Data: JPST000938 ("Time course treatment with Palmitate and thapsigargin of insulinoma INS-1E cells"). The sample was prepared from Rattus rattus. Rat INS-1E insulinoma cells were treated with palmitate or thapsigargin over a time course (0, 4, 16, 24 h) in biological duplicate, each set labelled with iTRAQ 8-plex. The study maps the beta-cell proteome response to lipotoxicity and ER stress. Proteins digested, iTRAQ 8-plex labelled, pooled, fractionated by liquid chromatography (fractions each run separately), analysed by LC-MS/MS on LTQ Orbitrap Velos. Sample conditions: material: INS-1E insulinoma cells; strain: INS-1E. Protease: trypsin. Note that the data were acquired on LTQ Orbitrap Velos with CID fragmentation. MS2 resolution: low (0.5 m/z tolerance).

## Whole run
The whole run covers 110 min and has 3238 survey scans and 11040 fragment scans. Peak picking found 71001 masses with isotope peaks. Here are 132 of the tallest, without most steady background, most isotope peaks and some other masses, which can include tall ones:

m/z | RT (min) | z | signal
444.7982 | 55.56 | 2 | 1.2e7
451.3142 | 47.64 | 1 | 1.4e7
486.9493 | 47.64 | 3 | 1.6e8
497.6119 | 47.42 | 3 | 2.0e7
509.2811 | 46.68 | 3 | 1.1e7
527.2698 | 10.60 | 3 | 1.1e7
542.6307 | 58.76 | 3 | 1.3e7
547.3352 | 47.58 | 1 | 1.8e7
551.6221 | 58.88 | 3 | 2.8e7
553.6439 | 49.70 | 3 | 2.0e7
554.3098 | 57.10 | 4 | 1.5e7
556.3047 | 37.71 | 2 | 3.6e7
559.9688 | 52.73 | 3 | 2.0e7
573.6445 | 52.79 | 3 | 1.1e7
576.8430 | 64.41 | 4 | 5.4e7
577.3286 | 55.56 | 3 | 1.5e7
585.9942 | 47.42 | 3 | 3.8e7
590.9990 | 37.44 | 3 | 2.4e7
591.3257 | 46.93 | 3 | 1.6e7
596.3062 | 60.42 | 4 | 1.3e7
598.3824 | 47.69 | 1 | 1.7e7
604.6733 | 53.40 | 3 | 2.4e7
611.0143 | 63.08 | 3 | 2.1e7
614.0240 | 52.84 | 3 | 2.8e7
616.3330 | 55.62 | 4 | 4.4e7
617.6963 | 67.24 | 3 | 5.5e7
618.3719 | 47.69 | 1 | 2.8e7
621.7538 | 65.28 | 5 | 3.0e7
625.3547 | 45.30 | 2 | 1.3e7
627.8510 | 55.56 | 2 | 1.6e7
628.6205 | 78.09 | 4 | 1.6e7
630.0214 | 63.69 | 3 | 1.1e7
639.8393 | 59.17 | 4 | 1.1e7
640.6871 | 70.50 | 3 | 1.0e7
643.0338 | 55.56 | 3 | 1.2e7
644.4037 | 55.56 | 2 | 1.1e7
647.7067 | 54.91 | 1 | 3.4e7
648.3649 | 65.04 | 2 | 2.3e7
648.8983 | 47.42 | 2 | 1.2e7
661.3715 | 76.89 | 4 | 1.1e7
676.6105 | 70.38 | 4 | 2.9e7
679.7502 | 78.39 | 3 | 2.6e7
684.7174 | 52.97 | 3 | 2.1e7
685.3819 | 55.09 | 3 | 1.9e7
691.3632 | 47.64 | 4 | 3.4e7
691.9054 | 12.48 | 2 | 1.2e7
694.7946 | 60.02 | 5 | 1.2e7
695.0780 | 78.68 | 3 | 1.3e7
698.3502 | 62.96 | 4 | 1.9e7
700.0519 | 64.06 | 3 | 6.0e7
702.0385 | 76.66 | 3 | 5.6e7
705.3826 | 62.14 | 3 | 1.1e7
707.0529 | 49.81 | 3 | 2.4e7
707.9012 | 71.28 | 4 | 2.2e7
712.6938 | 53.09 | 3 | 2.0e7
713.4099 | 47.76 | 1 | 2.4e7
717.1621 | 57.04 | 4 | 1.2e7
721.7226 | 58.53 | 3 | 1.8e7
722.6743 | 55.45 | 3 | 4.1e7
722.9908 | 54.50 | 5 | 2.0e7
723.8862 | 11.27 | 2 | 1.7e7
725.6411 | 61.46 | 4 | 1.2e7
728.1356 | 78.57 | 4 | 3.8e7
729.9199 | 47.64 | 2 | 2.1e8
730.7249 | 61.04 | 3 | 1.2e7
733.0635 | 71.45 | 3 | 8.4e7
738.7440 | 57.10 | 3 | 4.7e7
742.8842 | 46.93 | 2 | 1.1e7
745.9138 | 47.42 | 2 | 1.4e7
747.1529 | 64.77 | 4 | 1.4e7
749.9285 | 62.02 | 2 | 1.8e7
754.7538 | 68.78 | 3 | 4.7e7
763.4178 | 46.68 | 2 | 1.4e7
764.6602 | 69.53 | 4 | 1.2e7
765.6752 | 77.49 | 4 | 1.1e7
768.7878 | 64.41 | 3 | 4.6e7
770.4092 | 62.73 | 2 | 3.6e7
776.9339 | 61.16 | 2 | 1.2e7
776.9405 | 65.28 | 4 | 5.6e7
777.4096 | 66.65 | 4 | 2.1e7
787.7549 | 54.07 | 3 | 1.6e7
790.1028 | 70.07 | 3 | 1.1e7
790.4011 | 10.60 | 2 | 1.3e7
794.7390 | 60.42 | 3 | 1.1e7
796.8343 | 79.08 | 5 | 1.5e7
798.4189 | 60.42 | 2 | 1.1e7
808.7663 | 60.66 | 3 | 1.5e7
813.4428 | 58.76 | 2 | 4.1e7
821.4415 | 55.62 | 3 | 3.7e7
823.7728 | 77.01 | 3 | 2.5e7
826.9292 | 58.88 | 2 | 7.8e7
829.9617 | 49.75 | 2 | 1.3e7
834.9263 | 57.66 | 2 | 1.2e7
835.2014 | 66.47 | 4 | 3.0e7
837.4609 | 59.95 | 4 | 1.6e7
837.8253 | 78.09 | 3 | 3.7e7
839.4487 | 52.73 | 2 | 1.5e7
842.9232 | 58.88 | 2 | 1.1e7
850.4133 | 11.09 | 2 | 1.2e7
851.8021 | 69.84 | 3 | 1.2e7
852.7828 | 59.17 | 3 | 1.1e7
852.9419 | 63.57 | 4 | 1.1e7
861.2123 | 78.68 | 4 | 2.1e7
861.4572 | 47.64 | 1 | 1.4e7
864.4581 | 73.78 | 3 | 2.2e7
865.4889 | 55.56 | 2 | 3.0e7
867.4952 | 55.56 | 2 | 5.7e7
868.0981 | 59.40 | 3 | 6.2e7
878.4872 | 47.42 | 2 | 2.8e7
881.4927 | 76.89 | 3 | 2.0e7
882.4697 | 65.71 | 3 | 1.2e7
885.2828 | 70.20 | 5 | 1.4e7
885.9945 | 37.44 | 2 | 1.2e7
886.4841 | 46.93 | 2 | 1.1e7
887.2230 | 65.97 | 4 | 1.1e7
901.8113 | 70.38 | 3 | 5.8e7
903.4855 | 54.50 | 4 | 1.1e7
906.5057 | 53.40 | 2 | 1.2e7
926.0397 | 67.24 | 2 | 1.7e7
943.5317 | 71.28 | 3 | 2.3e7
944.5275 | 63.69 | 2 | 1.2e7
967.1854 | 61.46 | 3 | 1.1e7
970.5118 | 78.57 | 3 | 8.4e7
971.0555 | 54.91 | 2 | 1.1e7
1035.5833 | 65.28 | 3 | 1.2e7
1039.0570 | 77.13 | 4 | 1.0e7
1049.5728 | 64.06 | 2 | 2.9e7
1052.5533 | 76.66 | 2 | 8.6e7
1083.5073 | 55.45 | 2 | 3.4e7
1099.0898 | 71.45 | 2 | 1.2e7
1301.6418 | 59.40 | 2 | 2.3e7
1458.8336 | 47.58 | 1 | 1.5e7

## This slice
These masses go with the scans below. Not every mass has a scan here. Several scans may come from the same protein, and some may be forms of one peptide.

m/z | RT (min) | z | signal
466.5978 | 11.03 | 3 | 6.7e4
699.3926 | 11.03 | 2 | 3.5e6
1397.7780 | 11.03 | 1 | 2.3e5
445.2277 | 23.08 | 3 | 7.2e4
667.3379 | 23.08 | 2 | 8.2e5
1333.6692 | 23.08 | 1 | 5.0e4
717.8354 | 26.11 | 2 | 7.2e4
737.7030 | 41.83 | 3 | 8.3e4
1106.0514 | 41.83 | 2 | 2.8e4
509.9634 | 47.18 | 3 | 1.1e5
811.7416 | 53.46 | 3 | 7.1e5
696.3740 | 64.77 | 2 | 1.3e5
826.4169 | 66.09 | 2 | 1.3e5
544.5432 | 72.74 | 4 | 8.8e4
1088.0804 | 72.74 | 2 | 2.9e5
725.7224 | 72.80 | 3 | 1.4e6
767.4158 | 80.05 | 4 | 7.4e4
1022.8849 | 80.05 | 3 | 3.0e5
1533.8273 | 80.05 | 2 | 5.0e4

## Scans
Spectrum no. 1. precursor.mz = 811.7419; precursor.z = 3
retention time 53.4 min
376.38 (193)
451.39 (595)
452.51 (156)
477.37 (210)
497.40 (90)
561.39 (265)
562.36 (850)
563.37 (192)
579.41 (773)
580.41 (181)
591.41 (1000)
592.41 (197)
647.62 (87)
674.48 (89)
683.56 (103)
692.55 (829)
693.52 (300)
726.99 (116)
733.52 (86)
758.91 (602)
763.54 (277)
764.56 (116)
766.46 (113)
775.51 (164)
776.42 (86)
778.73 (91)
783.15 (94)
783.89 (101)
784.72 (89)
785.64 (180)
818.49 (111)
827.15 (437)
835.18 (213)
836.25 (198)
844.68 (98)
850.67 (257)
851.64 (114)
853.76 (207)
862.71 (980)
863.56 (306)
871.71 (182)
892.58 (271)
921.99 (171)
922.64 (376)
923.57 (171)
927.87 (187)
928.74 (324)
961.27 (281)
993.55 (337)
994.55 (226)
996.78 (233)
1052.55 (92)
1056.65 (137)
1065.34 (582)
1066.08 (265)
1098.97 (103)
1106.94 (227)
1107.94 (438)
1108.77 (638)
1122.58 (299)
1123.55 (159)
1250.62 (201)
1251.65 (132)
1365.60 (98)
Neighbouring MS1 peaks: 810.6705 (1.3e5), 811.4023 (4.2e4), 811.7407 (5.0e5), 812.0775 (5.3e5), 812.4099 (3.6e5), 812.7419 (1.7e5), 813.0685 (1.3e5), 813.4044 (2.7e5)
Putative peptide: [iTRAQ8plex]-ATNPSM[Oxidation]AEQDW[Dioxidation]SAIQK[iTRAQ8plex]
Match confidence: favoured
Alternatives: [iTRAQ8plex]-ATNP[Oxidation]SMAEQDW[Dioxidation]SAIQK[iTRAQ8plex], outside chance
The doubt is over which residue is modified.
Protein: Nondiscriminating glutamyl-tRNA synthetase EARS2, mitochondrial (Ears2, M0RAI4, Rattus norvegicus)
Annotation for the first candidate: 376.38 (b1); 451.39 (y1); 452.51 (y1 M+1); 477.37 (b2); 561.39 (y2-H2O); 579.41 (y2); 580.41 (y2 M+1); 591.41 (b3); 592.41 (b3 M+1); 674.48 (y3-H2O or b10-H2O²⁺); 683.56 (b10²⁺); 692.55 (y3); 693.52 (y3 M+1); 763.54 (y4); 764.56 (y4 M+1); 775.51 (b5); 776.42 (b5 M+1); 827.15 (b12-H2O²⁺); 850.67 (y5); 851.64 (y5 M+1); 862.71 (b13-H2O²⁺); 871.71 (b13²⁺); 921.99 (y13²⁺); 993.55 (b7); 994.55 (b7 M+1); 1122.58 (b8); 1123.55 (b8 M+1); 1250.62 (b9); 1251.65 (b9 M+1); 1365.60 (b10)

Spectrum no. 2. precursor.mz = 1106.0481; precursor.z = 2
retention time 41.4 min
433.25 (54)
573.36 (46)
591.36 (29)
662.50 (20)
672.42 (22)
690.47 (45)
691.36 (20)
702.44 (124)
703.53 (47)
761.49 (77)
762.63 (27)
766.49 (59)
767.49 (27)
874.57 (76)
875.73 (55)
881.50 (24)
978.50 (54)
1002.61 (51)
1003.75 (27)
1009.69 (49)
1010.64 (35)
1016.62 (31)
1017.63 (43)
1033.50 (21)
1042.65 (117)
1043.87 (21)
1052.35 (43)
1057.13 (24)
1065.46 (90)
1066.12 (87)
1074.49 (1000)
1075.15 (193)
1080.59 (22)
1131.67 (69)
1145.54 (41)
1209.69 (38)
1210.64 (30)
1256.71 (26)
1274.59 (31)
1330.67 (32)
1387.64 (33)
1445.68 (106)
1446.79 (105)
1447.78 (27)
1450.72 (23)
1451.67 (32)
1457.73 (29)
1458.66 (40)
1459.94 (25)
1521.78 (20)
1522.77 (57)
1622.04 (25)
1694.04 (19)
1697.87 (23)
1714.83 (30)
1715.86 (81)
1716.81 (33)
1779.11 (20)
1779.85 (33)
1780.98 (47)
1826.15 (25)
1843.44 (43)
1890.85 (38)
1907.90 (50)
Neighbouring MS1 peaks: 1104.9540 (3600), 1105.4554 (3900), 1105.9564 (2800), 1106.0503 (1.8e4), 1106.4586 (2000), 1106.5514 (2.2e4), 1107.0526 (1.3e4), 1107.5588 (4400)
Putative peptide: [iTRAQ8plex]-QGTVALQEAQDTM[Oxidation]QGTGR
Match confidence: secure
Protein: Laminin subunit beta 3 (Lamb3, A0ABK0LR79, Rattus norvegicus)
Annotation: 433.25 (b1); 573.36 (b3-H2O); 591.36 (b3); 662.50 (a4); 672.42 (b4-H2O); 690.47 (b4); 691.36 (b4 M+1); 761.49 (b5); 762.63 (b5 M+1); 766.49 (y7); 767.49 (y7 M+1); 874.57 (b6); 875.73 (b6 M+1); 881.50 (y8); 1002.61 (b7); 1003.75 (b7 M+1); 1080.59 (y10); 1131.67 (b8); 1209.69 (y11); 1210.64 (y11 M+1); 1330.67 (b10); 1445.68 (b11); 1446.79 (b11 M+1); 1450.72 (y13); 1521.78 (y14); 1694.04 (b13)

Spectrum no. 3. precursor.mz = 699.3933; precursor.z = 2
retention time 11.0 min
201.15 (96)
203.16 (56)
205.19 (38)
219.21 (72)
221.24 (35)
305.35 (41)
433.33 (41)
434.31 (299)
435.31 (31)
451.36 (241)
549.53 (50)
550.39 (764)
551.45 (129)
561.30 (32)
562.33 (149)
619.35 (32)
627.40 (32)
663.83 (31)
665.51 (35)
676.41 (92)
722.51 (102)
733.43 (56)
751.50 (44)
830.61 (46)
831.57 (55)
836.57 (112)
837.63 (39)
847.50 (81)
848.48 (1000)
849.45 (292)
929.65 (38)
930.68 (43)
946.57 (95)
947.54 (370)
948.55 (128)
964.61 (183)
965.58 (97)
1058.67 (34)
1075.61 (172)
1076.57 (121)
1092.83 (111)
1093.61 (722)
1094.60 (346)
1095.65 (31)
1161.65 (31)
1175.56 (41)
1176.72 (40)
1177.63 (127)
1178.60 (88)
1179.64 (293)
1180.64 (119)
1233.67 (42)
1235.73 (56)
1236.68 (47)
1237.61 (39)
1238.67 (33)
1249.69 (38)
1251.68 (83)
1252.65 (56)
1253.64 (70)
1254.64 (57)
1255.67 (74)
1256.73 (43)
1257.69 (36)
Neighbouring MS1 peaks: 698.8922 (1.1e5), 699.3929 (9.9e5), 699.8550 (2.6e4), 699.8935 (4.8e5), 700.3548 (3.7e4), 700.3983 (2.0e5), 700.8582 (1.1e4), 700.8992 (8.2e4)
Putative peptide: [iTRAQ8plex]-EQNGDVK[iTRAQ8plex]
Match confidence: secure
Protein: 26S proteasome non-ATPase regulatory subunit 12 (Psmd12, Q5XIC6, Rattus norvegicus)
Annotation: 433.33 (y1-H2O); 434.31 (b1); 435.31 (b1 M+1); 451.36 (y1); 550.39 (y2); 551.45 (y2 M+1); 562.33 (b2); 665.51 (y3); 676.41 (b3); 722.51 (y4); 733.43 (b4); 831.57 (b5-NH3); 836.57 (y5); 837.63 (y5 M+1); 848.48 (b5); 849.45 (b5 M+1); 929.65 (b6-H2O); 946.57 (y6-H2O); 947.54 (b6); 948.55 (b6 M+1); 964.61 (y6); 965.58 (y6 M+1)

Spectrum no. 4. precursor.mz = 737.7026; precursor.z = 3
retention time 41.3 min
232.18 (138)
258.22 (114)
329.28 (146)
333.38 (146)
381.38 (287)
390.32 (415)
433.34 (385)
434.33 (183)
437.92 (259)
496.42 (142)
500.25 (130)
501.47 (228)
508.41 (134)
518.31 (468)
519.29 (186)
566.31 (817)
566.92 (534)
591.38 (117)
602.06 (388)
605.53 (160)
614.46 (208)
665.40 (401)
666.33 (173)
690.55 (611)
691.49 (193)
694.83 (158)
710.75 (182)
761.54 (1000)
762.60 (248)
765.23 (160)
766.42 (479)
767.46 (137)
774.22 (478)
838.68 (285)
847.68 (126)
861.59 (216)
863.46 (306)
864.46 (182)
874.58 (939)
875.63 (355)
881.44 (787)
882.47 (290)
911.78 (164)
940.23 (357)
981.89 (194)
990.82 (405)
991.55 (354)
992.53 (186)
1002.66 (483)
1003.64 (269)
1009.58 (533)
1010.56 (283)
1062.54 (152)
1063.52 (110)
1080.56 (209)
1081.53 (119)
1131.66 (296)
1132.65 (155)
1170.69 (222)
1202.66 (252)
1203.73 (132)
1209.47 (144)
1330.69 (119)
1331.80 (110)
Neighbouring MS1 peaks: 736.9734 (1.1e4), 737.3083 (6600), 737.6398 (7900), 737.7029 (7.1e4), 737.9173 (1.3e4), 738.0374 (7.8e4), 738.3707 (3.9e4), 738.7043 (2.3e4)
The same neutral mass as scan 2, in a different charge state and at about the same time. Recurring here: scan 2's b6, b7, b8, b10, y7, y8, y10 and y11.
Putative peptide: [iTRAQ8plex]-QGTVALQEAQDTM[Oxidation]QGTGR
Match confidence: secure
Protein: Laminin subunit beta 3 (Lamb3, A0ABK0LR79, Rattus norvegicus)
Annotation: 232.18 (y2); 333.38 (y3 or y6²⁺); 390.32 (y4); 433.34 (b1); 496.42 (y9-H2O²⁺); 518.31 (y5); 519.29 (y5 M+1); 591.38 (b3); 602.06 (b9²⁺); 605.53 (y11²⁺); 665.40 (y6); 666.33 (y6 M+1); 690.55 (b4); 691.49 (b4 M+1); 761.54 (b5 or y14²⁺); 766.42 (y7); 767.46 (y7 M+1); 774.22 (b12²⁺); 838.68 (b13-H2O²⁺); 847.68 (b13²⁺); 861.59 (y16²⁺); 863.46 (y8-H2O); 874.58 (b6); 875.63 (b6 M+1); 881.44 (y8); 882.47 (y8 M+1); 911.78 (b14²⁺); 940.23 (b15²⁺); 990.82 (b16²⁺); 1002.66 (b7); 1003.64 (b7 M+1); 1009.58 (y9); 1010.56 (y9 M+1); 1062.54 (y10-H2O); 1063.52 (y10-H2O M+1); 1080.56 (y10); 1081.53 (y10 M+1); 1131.66 (b8); 1132.65 (b8 M+1); 1202.66 (b9); 1203.73 (b9 M+1); 1209.47 (y11); 1330.69 (b10); 1331.80 (b10 M+1)

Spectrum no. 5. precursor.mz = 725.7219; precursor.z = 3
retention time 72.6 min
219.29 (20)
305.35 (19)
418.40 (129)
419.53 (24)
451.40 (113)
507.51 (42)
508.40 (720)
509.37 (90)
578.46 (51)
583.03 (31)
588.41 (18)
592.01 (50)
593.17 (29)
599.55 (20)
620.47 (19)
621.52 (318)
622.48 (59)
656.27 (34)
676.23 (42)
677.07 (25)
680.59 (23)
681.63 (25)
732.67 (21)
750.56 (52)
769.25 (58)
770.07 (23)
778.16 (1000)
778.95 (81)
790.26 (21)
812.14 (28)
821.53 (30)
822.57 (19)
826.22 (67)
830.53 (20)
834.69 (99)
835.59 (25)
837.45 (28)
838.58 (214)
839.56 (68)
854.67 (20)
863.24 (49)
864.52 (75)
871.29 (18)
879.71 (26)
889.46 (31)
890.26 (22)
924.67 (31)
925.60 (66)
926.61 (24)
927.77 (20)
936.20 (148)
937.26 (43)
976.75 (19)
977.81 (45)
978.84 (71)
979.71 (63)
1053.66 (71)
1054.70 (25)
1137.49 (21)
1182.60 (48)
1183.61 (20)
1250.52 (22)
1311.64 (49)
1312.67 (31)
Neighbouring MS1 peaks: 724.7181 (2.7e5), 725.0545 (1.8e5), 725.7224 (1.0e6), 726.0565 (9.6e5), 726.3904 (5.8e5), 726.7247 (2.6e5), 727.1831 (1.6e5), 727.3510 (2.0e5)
Putative peptide: [iTRAQ8plex]-IC[Carbamidomethyl]FLSQEENELGK[iTRAQ8plex]
Match confidence: secure
Protein: Islet cell autoantigen 1 (Ica1, Q63054, Rattus norvegicus)
Annotation: 418.40 (b1); 419.53 (b1 M+1); 451.40 (y1); 508.40 (y2); 509.37 (y2 M+1); 578.46 (b2); 583.03 (b7-H2O²⁺); 592.01 (b7²⁺); 621.52 (y3); 622.48 (y3 M+1); 750.56 (y4); 778.16 (b10²⁺); 834.69 (b11²⁺); 838.58 (b4); 839.56 (b4 M+1); 864.52 (y5); 879.71 (y12²⁺); 925.60 (b5); 926.61 (b5 M+1); 1053.66 (b6); 1054.70 (b6 M+1); 1182.60 (b7); 1183.61 (b7 M+1); 1311.64 (b8); 1312.67 (b8 M+1)

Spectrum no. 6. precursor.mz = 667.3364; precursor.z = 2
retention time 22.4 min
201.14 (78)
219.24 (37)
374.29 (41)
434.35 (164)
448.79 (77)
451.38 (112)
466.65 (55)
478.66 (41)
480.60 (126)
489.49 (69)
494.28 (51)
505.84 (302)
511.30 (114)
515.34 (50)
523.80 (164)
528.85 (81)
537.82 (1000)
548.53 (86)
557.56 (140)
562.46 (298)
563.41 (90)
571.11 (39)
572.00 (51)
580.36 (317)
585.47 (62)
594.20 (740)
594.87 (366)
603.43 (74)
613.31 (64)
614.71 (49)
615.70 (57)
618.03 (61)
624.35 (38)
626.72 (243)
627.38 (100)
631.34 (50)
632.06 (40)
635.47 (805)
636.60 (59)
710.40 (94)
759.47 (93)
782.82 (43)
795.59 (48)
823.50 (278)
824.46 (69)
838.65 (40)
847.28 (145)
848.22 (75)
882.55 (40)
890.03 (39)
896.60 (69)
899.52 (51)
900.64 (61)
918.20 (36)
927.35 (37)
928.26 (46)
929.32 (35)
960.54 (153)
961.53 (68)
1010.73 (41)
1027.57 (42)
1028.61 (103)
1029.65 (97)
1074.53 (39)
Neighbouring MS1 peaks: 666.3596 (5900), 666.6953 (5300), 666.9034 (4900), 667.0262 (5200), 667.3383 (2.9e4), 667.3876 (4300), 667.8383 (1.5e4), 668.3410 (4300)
Putative peptide: [iTRAQ8plex]-EEM[Oxidation]IHNLQ
Match confidence: secure
Protein: 26S proteasome non-ATPase regulatory subunit 12 (Psmd12, Q5XIC6, Rattus norvegicus)
Annotation: 374.29 (y3); 434.35 (b1); 494.28 (y4-NH3); 511.30 (y4); 537.82 (b6²⁺); 563.41 (b2); 624.35 (y5); 710.40 (b3); 823.50 (b4); 824.46 (b4 M+1); 882.55 (y7-H2O); 900.64 (y7); 960.54 (b5); 961.53 (b5 M+1); 1074.53 (b6)

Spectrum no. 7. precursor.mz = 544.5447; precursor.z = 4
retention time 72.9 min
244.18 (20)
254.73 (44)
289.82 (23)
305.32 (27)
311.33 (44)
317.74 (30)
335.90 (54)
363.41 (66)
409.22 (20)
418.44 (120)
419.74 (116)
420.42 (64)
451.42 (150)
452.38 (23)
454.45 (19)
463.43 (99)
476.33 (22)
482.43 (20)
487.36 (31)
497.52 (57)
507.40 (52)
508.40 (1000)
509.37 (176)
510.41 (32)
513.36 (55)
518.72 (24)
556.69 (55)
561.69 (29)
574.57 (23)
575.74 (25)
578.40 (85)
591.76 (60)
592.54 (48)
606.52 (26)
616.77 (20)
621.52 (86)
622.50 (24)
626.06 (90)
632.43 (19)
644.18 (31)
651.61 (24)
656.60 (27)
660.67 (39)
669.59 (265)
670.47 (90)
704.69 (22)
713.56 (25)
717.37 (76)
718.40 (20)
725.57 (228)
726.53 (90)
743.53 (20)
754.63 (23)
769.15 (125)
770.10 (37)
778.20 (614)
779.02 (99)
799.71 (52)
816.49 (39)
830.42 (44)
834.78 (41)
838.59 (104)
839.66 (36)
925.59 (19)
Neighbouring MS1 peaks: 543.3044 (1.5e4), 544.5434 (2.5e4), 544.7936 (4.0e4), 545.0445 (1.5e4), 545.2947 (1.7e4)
The same neutral mass as scan 5, at another charge and at about the same time. Shared peaks include that scan's b1, b2, b4, b5, b10²⁺, y1, y2 and y3.
Putative peptide: [iTRAQ8plex]-IC[Carbamidomethyl]FLSQEENELGK[iTRAQ8plex]
Match confidence: secure
Protein: Islet cell autoantigen 1 (Ica1, Q63054, Rattus norvegicus)
Annotation: 418.44 (b1); 451.42 (y1); 452.38 (y1 M+1); 463.43 (b5²⁺); 497.52 (y6²⁺); 508.40 (y2); 509.37 (y2 M+1); 578.40 (b2); 621.52 (y3); 622.50 (y3 M+1); 626.06 (y8²⁺); 669.59 (y9²⁺); 725.57 (b3); 726.53 (b3 M+1); 769.15 (b10-H2O²⁺); 778.20 (b10²⁺); 799.71 (y11²⁺); 838.59 (b4); 839.66 (b4 M+1); 925.59 (b5)

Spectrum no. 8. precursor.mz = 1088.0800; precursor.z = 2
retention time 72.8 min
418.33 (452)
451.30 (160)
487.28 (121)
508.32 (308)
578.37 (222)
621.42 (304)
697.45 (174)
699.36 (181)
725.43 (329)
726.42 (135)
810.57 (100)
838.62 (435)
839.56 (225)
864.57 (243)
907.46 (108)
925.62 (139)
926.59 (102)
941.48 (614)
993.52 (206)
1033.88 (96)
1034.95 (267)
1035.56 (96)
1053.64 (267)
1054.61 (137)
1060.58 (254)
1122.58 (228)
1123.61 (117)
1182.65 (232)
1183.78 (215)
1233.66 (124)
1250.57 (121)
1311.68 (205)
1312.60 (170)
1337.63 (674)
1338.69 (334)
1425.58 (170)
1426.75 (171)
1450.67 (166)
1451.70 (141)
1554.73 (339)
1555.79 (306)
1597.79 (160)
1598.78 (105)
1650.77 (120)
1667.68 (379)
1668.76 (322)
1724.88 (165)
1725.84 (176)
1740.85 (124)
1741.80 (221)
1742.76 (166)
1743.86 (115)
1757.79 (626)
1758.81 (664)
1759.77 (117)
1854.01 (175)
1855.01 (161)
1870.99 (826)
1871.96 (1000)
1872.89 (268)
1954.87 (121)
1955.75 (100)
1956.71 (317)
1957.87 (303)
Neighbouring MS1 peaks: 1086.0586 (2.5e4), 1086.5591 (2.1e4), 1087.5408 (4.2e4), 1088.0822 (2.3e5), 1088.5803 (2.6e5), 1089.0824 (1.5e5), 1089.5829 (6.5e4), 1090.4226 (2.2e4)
The same neutral mass as scan 5, at another charge and at about the same time. Shared peaks include scan 5's b5, b6, b7, b8, y1, y2, y3 and y5.
Putative peptide: [iTRAQ8plex]-IC[Carbamidomethyl]FLSQEENELGK[iTRAQ8plex]
Match confidence: secure
Protein: Islet cell autoantigen 1 (Ica1, Q63054, Rattus norvegicus)
Annotation: 418.33 (b1); 451.30 (y1); 508.32 (y2); 578.37 (b2); 621.42 (y3); 697.45 (a3); 725.43 (b3); 726.42 (b3 M+1); 810.57 (a4); 838.62 (b4); 839.56 (b4 M+1); 864.57 (y5); 907.46 (b5-H2O); 925.62 (b5); 926.59 (b5 M+1); 993.52 (y6); 1035.56 (b6-H2O); 1053.64 (b6); 1054.61 (b6 M+1); 1122.58 (y7); 1123.61 (y7 M+1); 1182.65 (b7); 1183.78 (b7 M+1); 1233.66 (y8-NH3); 1250.57 (y8); 1311.68 (b8); 1312.60 (b8 M+1); 1337.63 (y9); 1338.69 (y9 M+1); 1425.58 (b9); 1426.75 (b9 M+1); 1450.67 (y10); 1451.70 (y10 M+1); 1554.73 (b10); 1555.79 (b10 M+1); 1597.79 (y11); 1598.78 (y11 M+1); 1650.77 (b11-NH3); 1667.68 (b11); 1668.76 (b11 M+1); 1724.88 (b12); 1725.84 (b12 M+1); 1740.85 (y12-NH3); 1757.79 (y12); 1758.81 (y12 M+1)

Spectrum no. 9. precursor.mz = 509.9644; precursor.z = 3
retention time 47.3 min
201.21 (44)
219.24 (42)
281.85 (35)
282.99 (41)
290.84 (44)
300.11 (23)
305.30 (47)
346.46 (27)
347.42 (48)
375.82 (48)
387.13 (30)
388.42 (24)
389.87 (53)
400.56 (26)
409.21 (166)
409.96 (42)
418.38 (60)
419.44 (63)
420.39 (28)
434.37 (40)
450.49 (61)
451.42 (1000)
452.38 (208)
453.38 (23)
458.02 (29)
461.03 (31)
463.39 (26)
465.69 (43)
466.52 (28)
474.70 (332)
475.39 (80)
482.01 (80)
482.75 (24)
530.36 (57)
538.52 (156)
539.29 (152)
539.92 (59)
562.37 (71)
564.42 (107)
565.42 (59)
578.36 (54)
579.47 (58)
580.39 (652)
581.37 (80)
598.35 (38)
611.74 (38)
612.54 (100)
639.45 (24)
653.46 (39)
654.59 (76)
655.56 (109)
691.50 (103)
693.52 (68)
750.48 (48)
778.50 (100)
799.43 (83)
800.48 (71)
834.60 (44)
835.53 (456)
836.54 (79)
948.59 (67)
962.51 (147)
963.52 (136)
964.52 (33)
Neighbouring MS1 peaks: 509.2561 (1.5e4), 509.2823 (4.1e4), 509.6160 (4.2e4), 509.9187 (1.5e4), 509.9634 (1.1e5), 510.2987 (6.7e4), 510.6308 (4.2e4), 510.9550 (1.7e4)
Putative peptide: [iTRAQ8plex]-SADLSGLEK[iTRAQ8plex]
Match confidence: secure
Protein: Laminin subunit beta 3 (Lamb3, A0ABK0LR79, Rattus norvegicus)
Annotation: 375.82 (y4²⁺); 389.87 (b5²⁺); 409.21 (b6-H2O²⁺); 418.38 (b6²⁺); 419.44 (y5²⁺); 434.37 (y1-NH3); 451.42 (y1); 452.38 (y1 M+1); 463.39 (b2); 474.70 (b7²⁺); 578.36 (b3); 580.39 (y2); 581.37 (y2 M+1); 691.50 (b4); 693.52 (y3); 750.48 (y4); 778.50 (b5); 835.53 (b6); 836.54 (b6 M+1); 948.59 (b7)

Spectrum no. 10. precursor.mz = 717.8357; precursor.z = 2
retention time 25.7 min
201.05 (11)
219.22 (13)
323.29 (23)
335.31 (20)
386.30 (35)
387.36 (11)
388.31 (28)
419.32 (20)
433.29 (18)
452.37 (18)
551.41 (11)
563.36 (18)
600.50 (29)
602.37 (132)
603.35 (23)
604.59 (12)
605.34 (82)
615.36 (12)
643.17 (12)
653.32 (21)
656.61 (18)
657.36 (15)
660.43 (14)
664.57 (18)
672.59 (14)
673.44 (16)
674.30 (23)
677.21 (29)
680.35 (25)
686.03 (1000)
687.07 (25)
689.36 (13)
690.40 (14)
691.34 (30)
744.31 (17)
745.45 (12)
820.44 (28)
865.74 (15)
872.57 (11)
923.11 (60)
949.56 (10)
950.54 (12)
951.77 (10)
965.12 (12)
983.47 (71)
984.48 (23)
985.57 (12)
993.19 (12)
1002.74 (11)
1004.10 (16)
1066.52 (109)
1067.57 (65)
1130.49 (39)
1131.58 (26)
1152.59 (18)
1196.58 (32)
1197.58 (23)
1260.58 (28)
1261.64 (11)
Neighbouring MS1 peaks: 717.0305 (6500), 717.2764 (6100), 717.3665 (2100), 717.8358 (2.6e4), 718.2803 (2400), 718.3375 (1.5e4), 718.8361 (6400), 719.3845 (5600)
Putative peptide: [iTRAQ8plex]-M[Oxidation]YEQLC[Carbamidomethyl]DR
Match confidence: probable
Protein: C-Maf-inducing protein (Cmip, A0A0G2JYB9, Rattus norvegicus)
Annotation: 674.30 (y5-NH3); 691.34 (y5); 820.44 (y6); 983.47 (y7); 984.48 (y7 M+1); 1260.58 (b7); 1261.64 (b7 M+1)

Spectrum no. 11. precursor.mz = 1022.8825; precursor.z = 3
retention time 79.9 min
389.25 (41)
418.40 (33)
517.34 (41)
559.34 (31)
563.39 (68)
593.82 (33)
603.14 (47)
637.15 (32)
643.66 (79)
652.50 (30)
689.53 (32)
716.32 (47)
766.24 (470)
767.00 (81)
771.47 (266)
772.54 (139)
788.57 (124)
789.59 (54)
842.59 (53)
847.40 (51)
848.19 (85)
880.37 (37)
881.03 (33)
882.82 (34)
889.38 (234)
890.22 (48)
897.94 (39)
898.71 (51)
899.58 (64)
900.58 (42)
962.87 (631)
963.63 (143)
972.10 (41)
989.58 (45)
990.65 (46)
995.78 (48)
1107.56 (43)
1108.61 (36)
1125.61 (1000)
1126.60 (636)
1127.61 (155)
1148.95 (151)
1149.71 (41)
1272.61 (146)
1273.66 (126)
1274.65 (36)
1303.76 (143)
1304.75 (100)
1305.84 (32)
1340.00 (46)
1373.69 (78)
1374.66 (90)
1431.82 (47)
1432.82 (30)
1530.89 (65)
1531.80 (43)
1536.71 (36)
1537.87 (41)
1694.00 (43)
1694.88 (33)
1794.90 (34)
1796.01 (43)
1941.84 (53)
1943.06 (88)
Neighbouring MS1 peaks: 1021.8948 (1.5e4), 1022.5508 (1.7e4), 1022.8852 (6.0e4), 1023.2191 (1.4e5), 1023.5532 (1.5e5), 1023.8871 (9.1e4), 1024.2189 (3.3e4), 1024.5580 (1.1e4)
Putative peptide: [iTRAQ8plex]-LVTAVSNNTVQVYTFPEGAPDGILTR
Match confidence: secure
Protein: WD repeat and HMG-box DNA-binding protein 1 (Wdhd1, D3ZN63, Rattus norvegicus)
Annotation: 389.25 (y3); 418.40 (b1); 517.34 (b2); 559.34 (y5); 563.39 (y11²⁺); 689.53 (b4); 766.24 (b12²⁺); 771.47 (y7); 772.54 (y7 M+1); 788.57 (b5); 789.59 (b5 M+1); 842.59 (y8); 847.40 (b13²⁺); 889.38 (b14-H2O²⁺ or b14-NH3²⁺); 897.94 (b14²⁺); 899.58 (y9); 900.58 (y9 M+1); 962.87 (b15-H2O²⁺); 989.58 (b7); 1107.56 (y11-H2O); 1125.61 (y11); 1126.60 (y11 M+1); 1148.95 (b19²⁺); 1272.61 (y12); 1273.66 (y12 M+1); 1303.76 (b10); 1304.75 (b10 M+1); 1373.69 (y13); 1431.82 (b11); 1432.82 (b11 M+1); 1530.89 (b12); 1531.80 (b12 M+1); 1536.71 (y14); 1537.87 (y14 M+1); 1694.00 (b13); 1694.88 (b13 M+1); 1794.90 (b14); 1796.01 (b14 M+1)

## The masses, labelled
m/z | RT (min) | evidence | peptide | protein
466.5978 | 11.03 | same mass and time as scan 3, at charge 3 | [iTRAQ8plex]-EQNGDVK[iTRAQ8plex] | Psmd12
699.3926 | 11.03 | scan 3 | [iTRAQ8plex]-EQNGDVK[iTRAQ8plex] | Psmd12
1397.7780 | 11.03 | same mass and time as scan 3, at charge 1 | [iTRAQ8plex]-EQNGDVK[iTRAQ8plex] | Psmd12
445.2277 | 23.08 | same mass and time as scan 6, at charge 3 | [iTRAQ8plex]-EEM[Oxidation]IHNLQ | Psmd12
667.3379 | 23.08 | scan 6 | [iTRAQ8plex]-EEM[Oxidation]IHNLQ | Psmd12
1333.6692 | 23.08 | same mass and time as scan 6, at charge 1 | [iTRAQ8plex]-EEM[Oxidation]IHNLQ | Psmd12
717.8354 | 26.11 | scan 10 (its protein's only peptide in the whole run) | [iTRAQ8plex]-M[Oxidation]YEQLC[Carbamidomethyl]DR | Cmip (rests on one peptide)
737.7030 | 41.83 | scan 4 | [iTRAQ8plex]-QGTVALQEAQDTM[Oxidation]QGTGR | Lamb3
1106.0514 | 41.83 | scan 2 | [iTRAQ8plex]-QGTVALQEAQDTM[Oxidation]QGTGR | Lamb3
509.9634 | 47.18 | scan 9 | [iTRAQ8plex]-SADLSGLEK[iTRAQ8plex] | Lamb3
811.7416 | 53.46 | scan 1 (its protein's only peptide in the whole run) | [iTRAQ8plex]-ATNPSM[Oxidation]AEQDW[Dioxidation]SAIQK[iTRAQ8plex] (site uncertain) | Ears2 (rests on one peptide)
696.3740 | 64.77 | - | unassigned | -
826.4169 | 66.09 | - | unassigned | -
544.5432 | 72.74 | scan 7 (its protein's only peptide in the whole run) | [iTRAQ8plex]-IC[Carbamidomethyl]FLSQEENELGK[iTRAQ8plex] | Ica1 (rests on one peptide)
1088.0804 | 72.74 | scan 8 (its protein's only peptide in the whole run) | [iTRAQ8plex]-IC[Carbamidomethyl]FLSQEENELGK[iTRAQ8plex] | Ica1 (rests on one peptide)
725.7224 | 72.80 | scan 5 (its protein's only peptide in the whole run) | [iTRAQ8plex]-IC[Carbamidomethyl]FLSQEENELGK[iTRAQ8plex] | Ica1 (rests on one peptide)
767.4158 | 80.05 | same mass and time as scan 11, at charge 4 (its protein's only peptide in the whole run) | [iTRAQ8plex]-LVTAVSNNTVQVYTFPEGAPDGILTR | Wdhd1 (rests on one peptide)
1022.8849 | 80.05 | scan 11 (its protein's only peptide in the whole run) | [iTRAQ8plex]-LVTAVSNNTVQVYTFPEGAPDGILTR | Wdhd1 (rests on one peptide)
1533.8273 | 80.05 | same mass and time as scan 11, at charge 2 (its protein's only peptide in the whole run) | [iTRAQ8plex]-LVTAVSNNTVQVYTFPEGAPDGILTR | Wdhd1 (rests on one peptide)

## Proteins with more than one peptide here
- Scans 2, 4 and 9: 2 peptides of Laminin subunit beta 3 (Lamb3, A0ABK0LR79, Rattus norvegicus). These scans cover residues 1029-1046 and 1184-1192 of its 1212 residues.
- Scans 3 and 6: 2 peptides of 26S proteasome non-ATPase regulatory subunit 12 (Psmd12, Q5XIC6, Rattus norvegicus). These scans cover residues 154-160 and 449-456 of its 456 residues.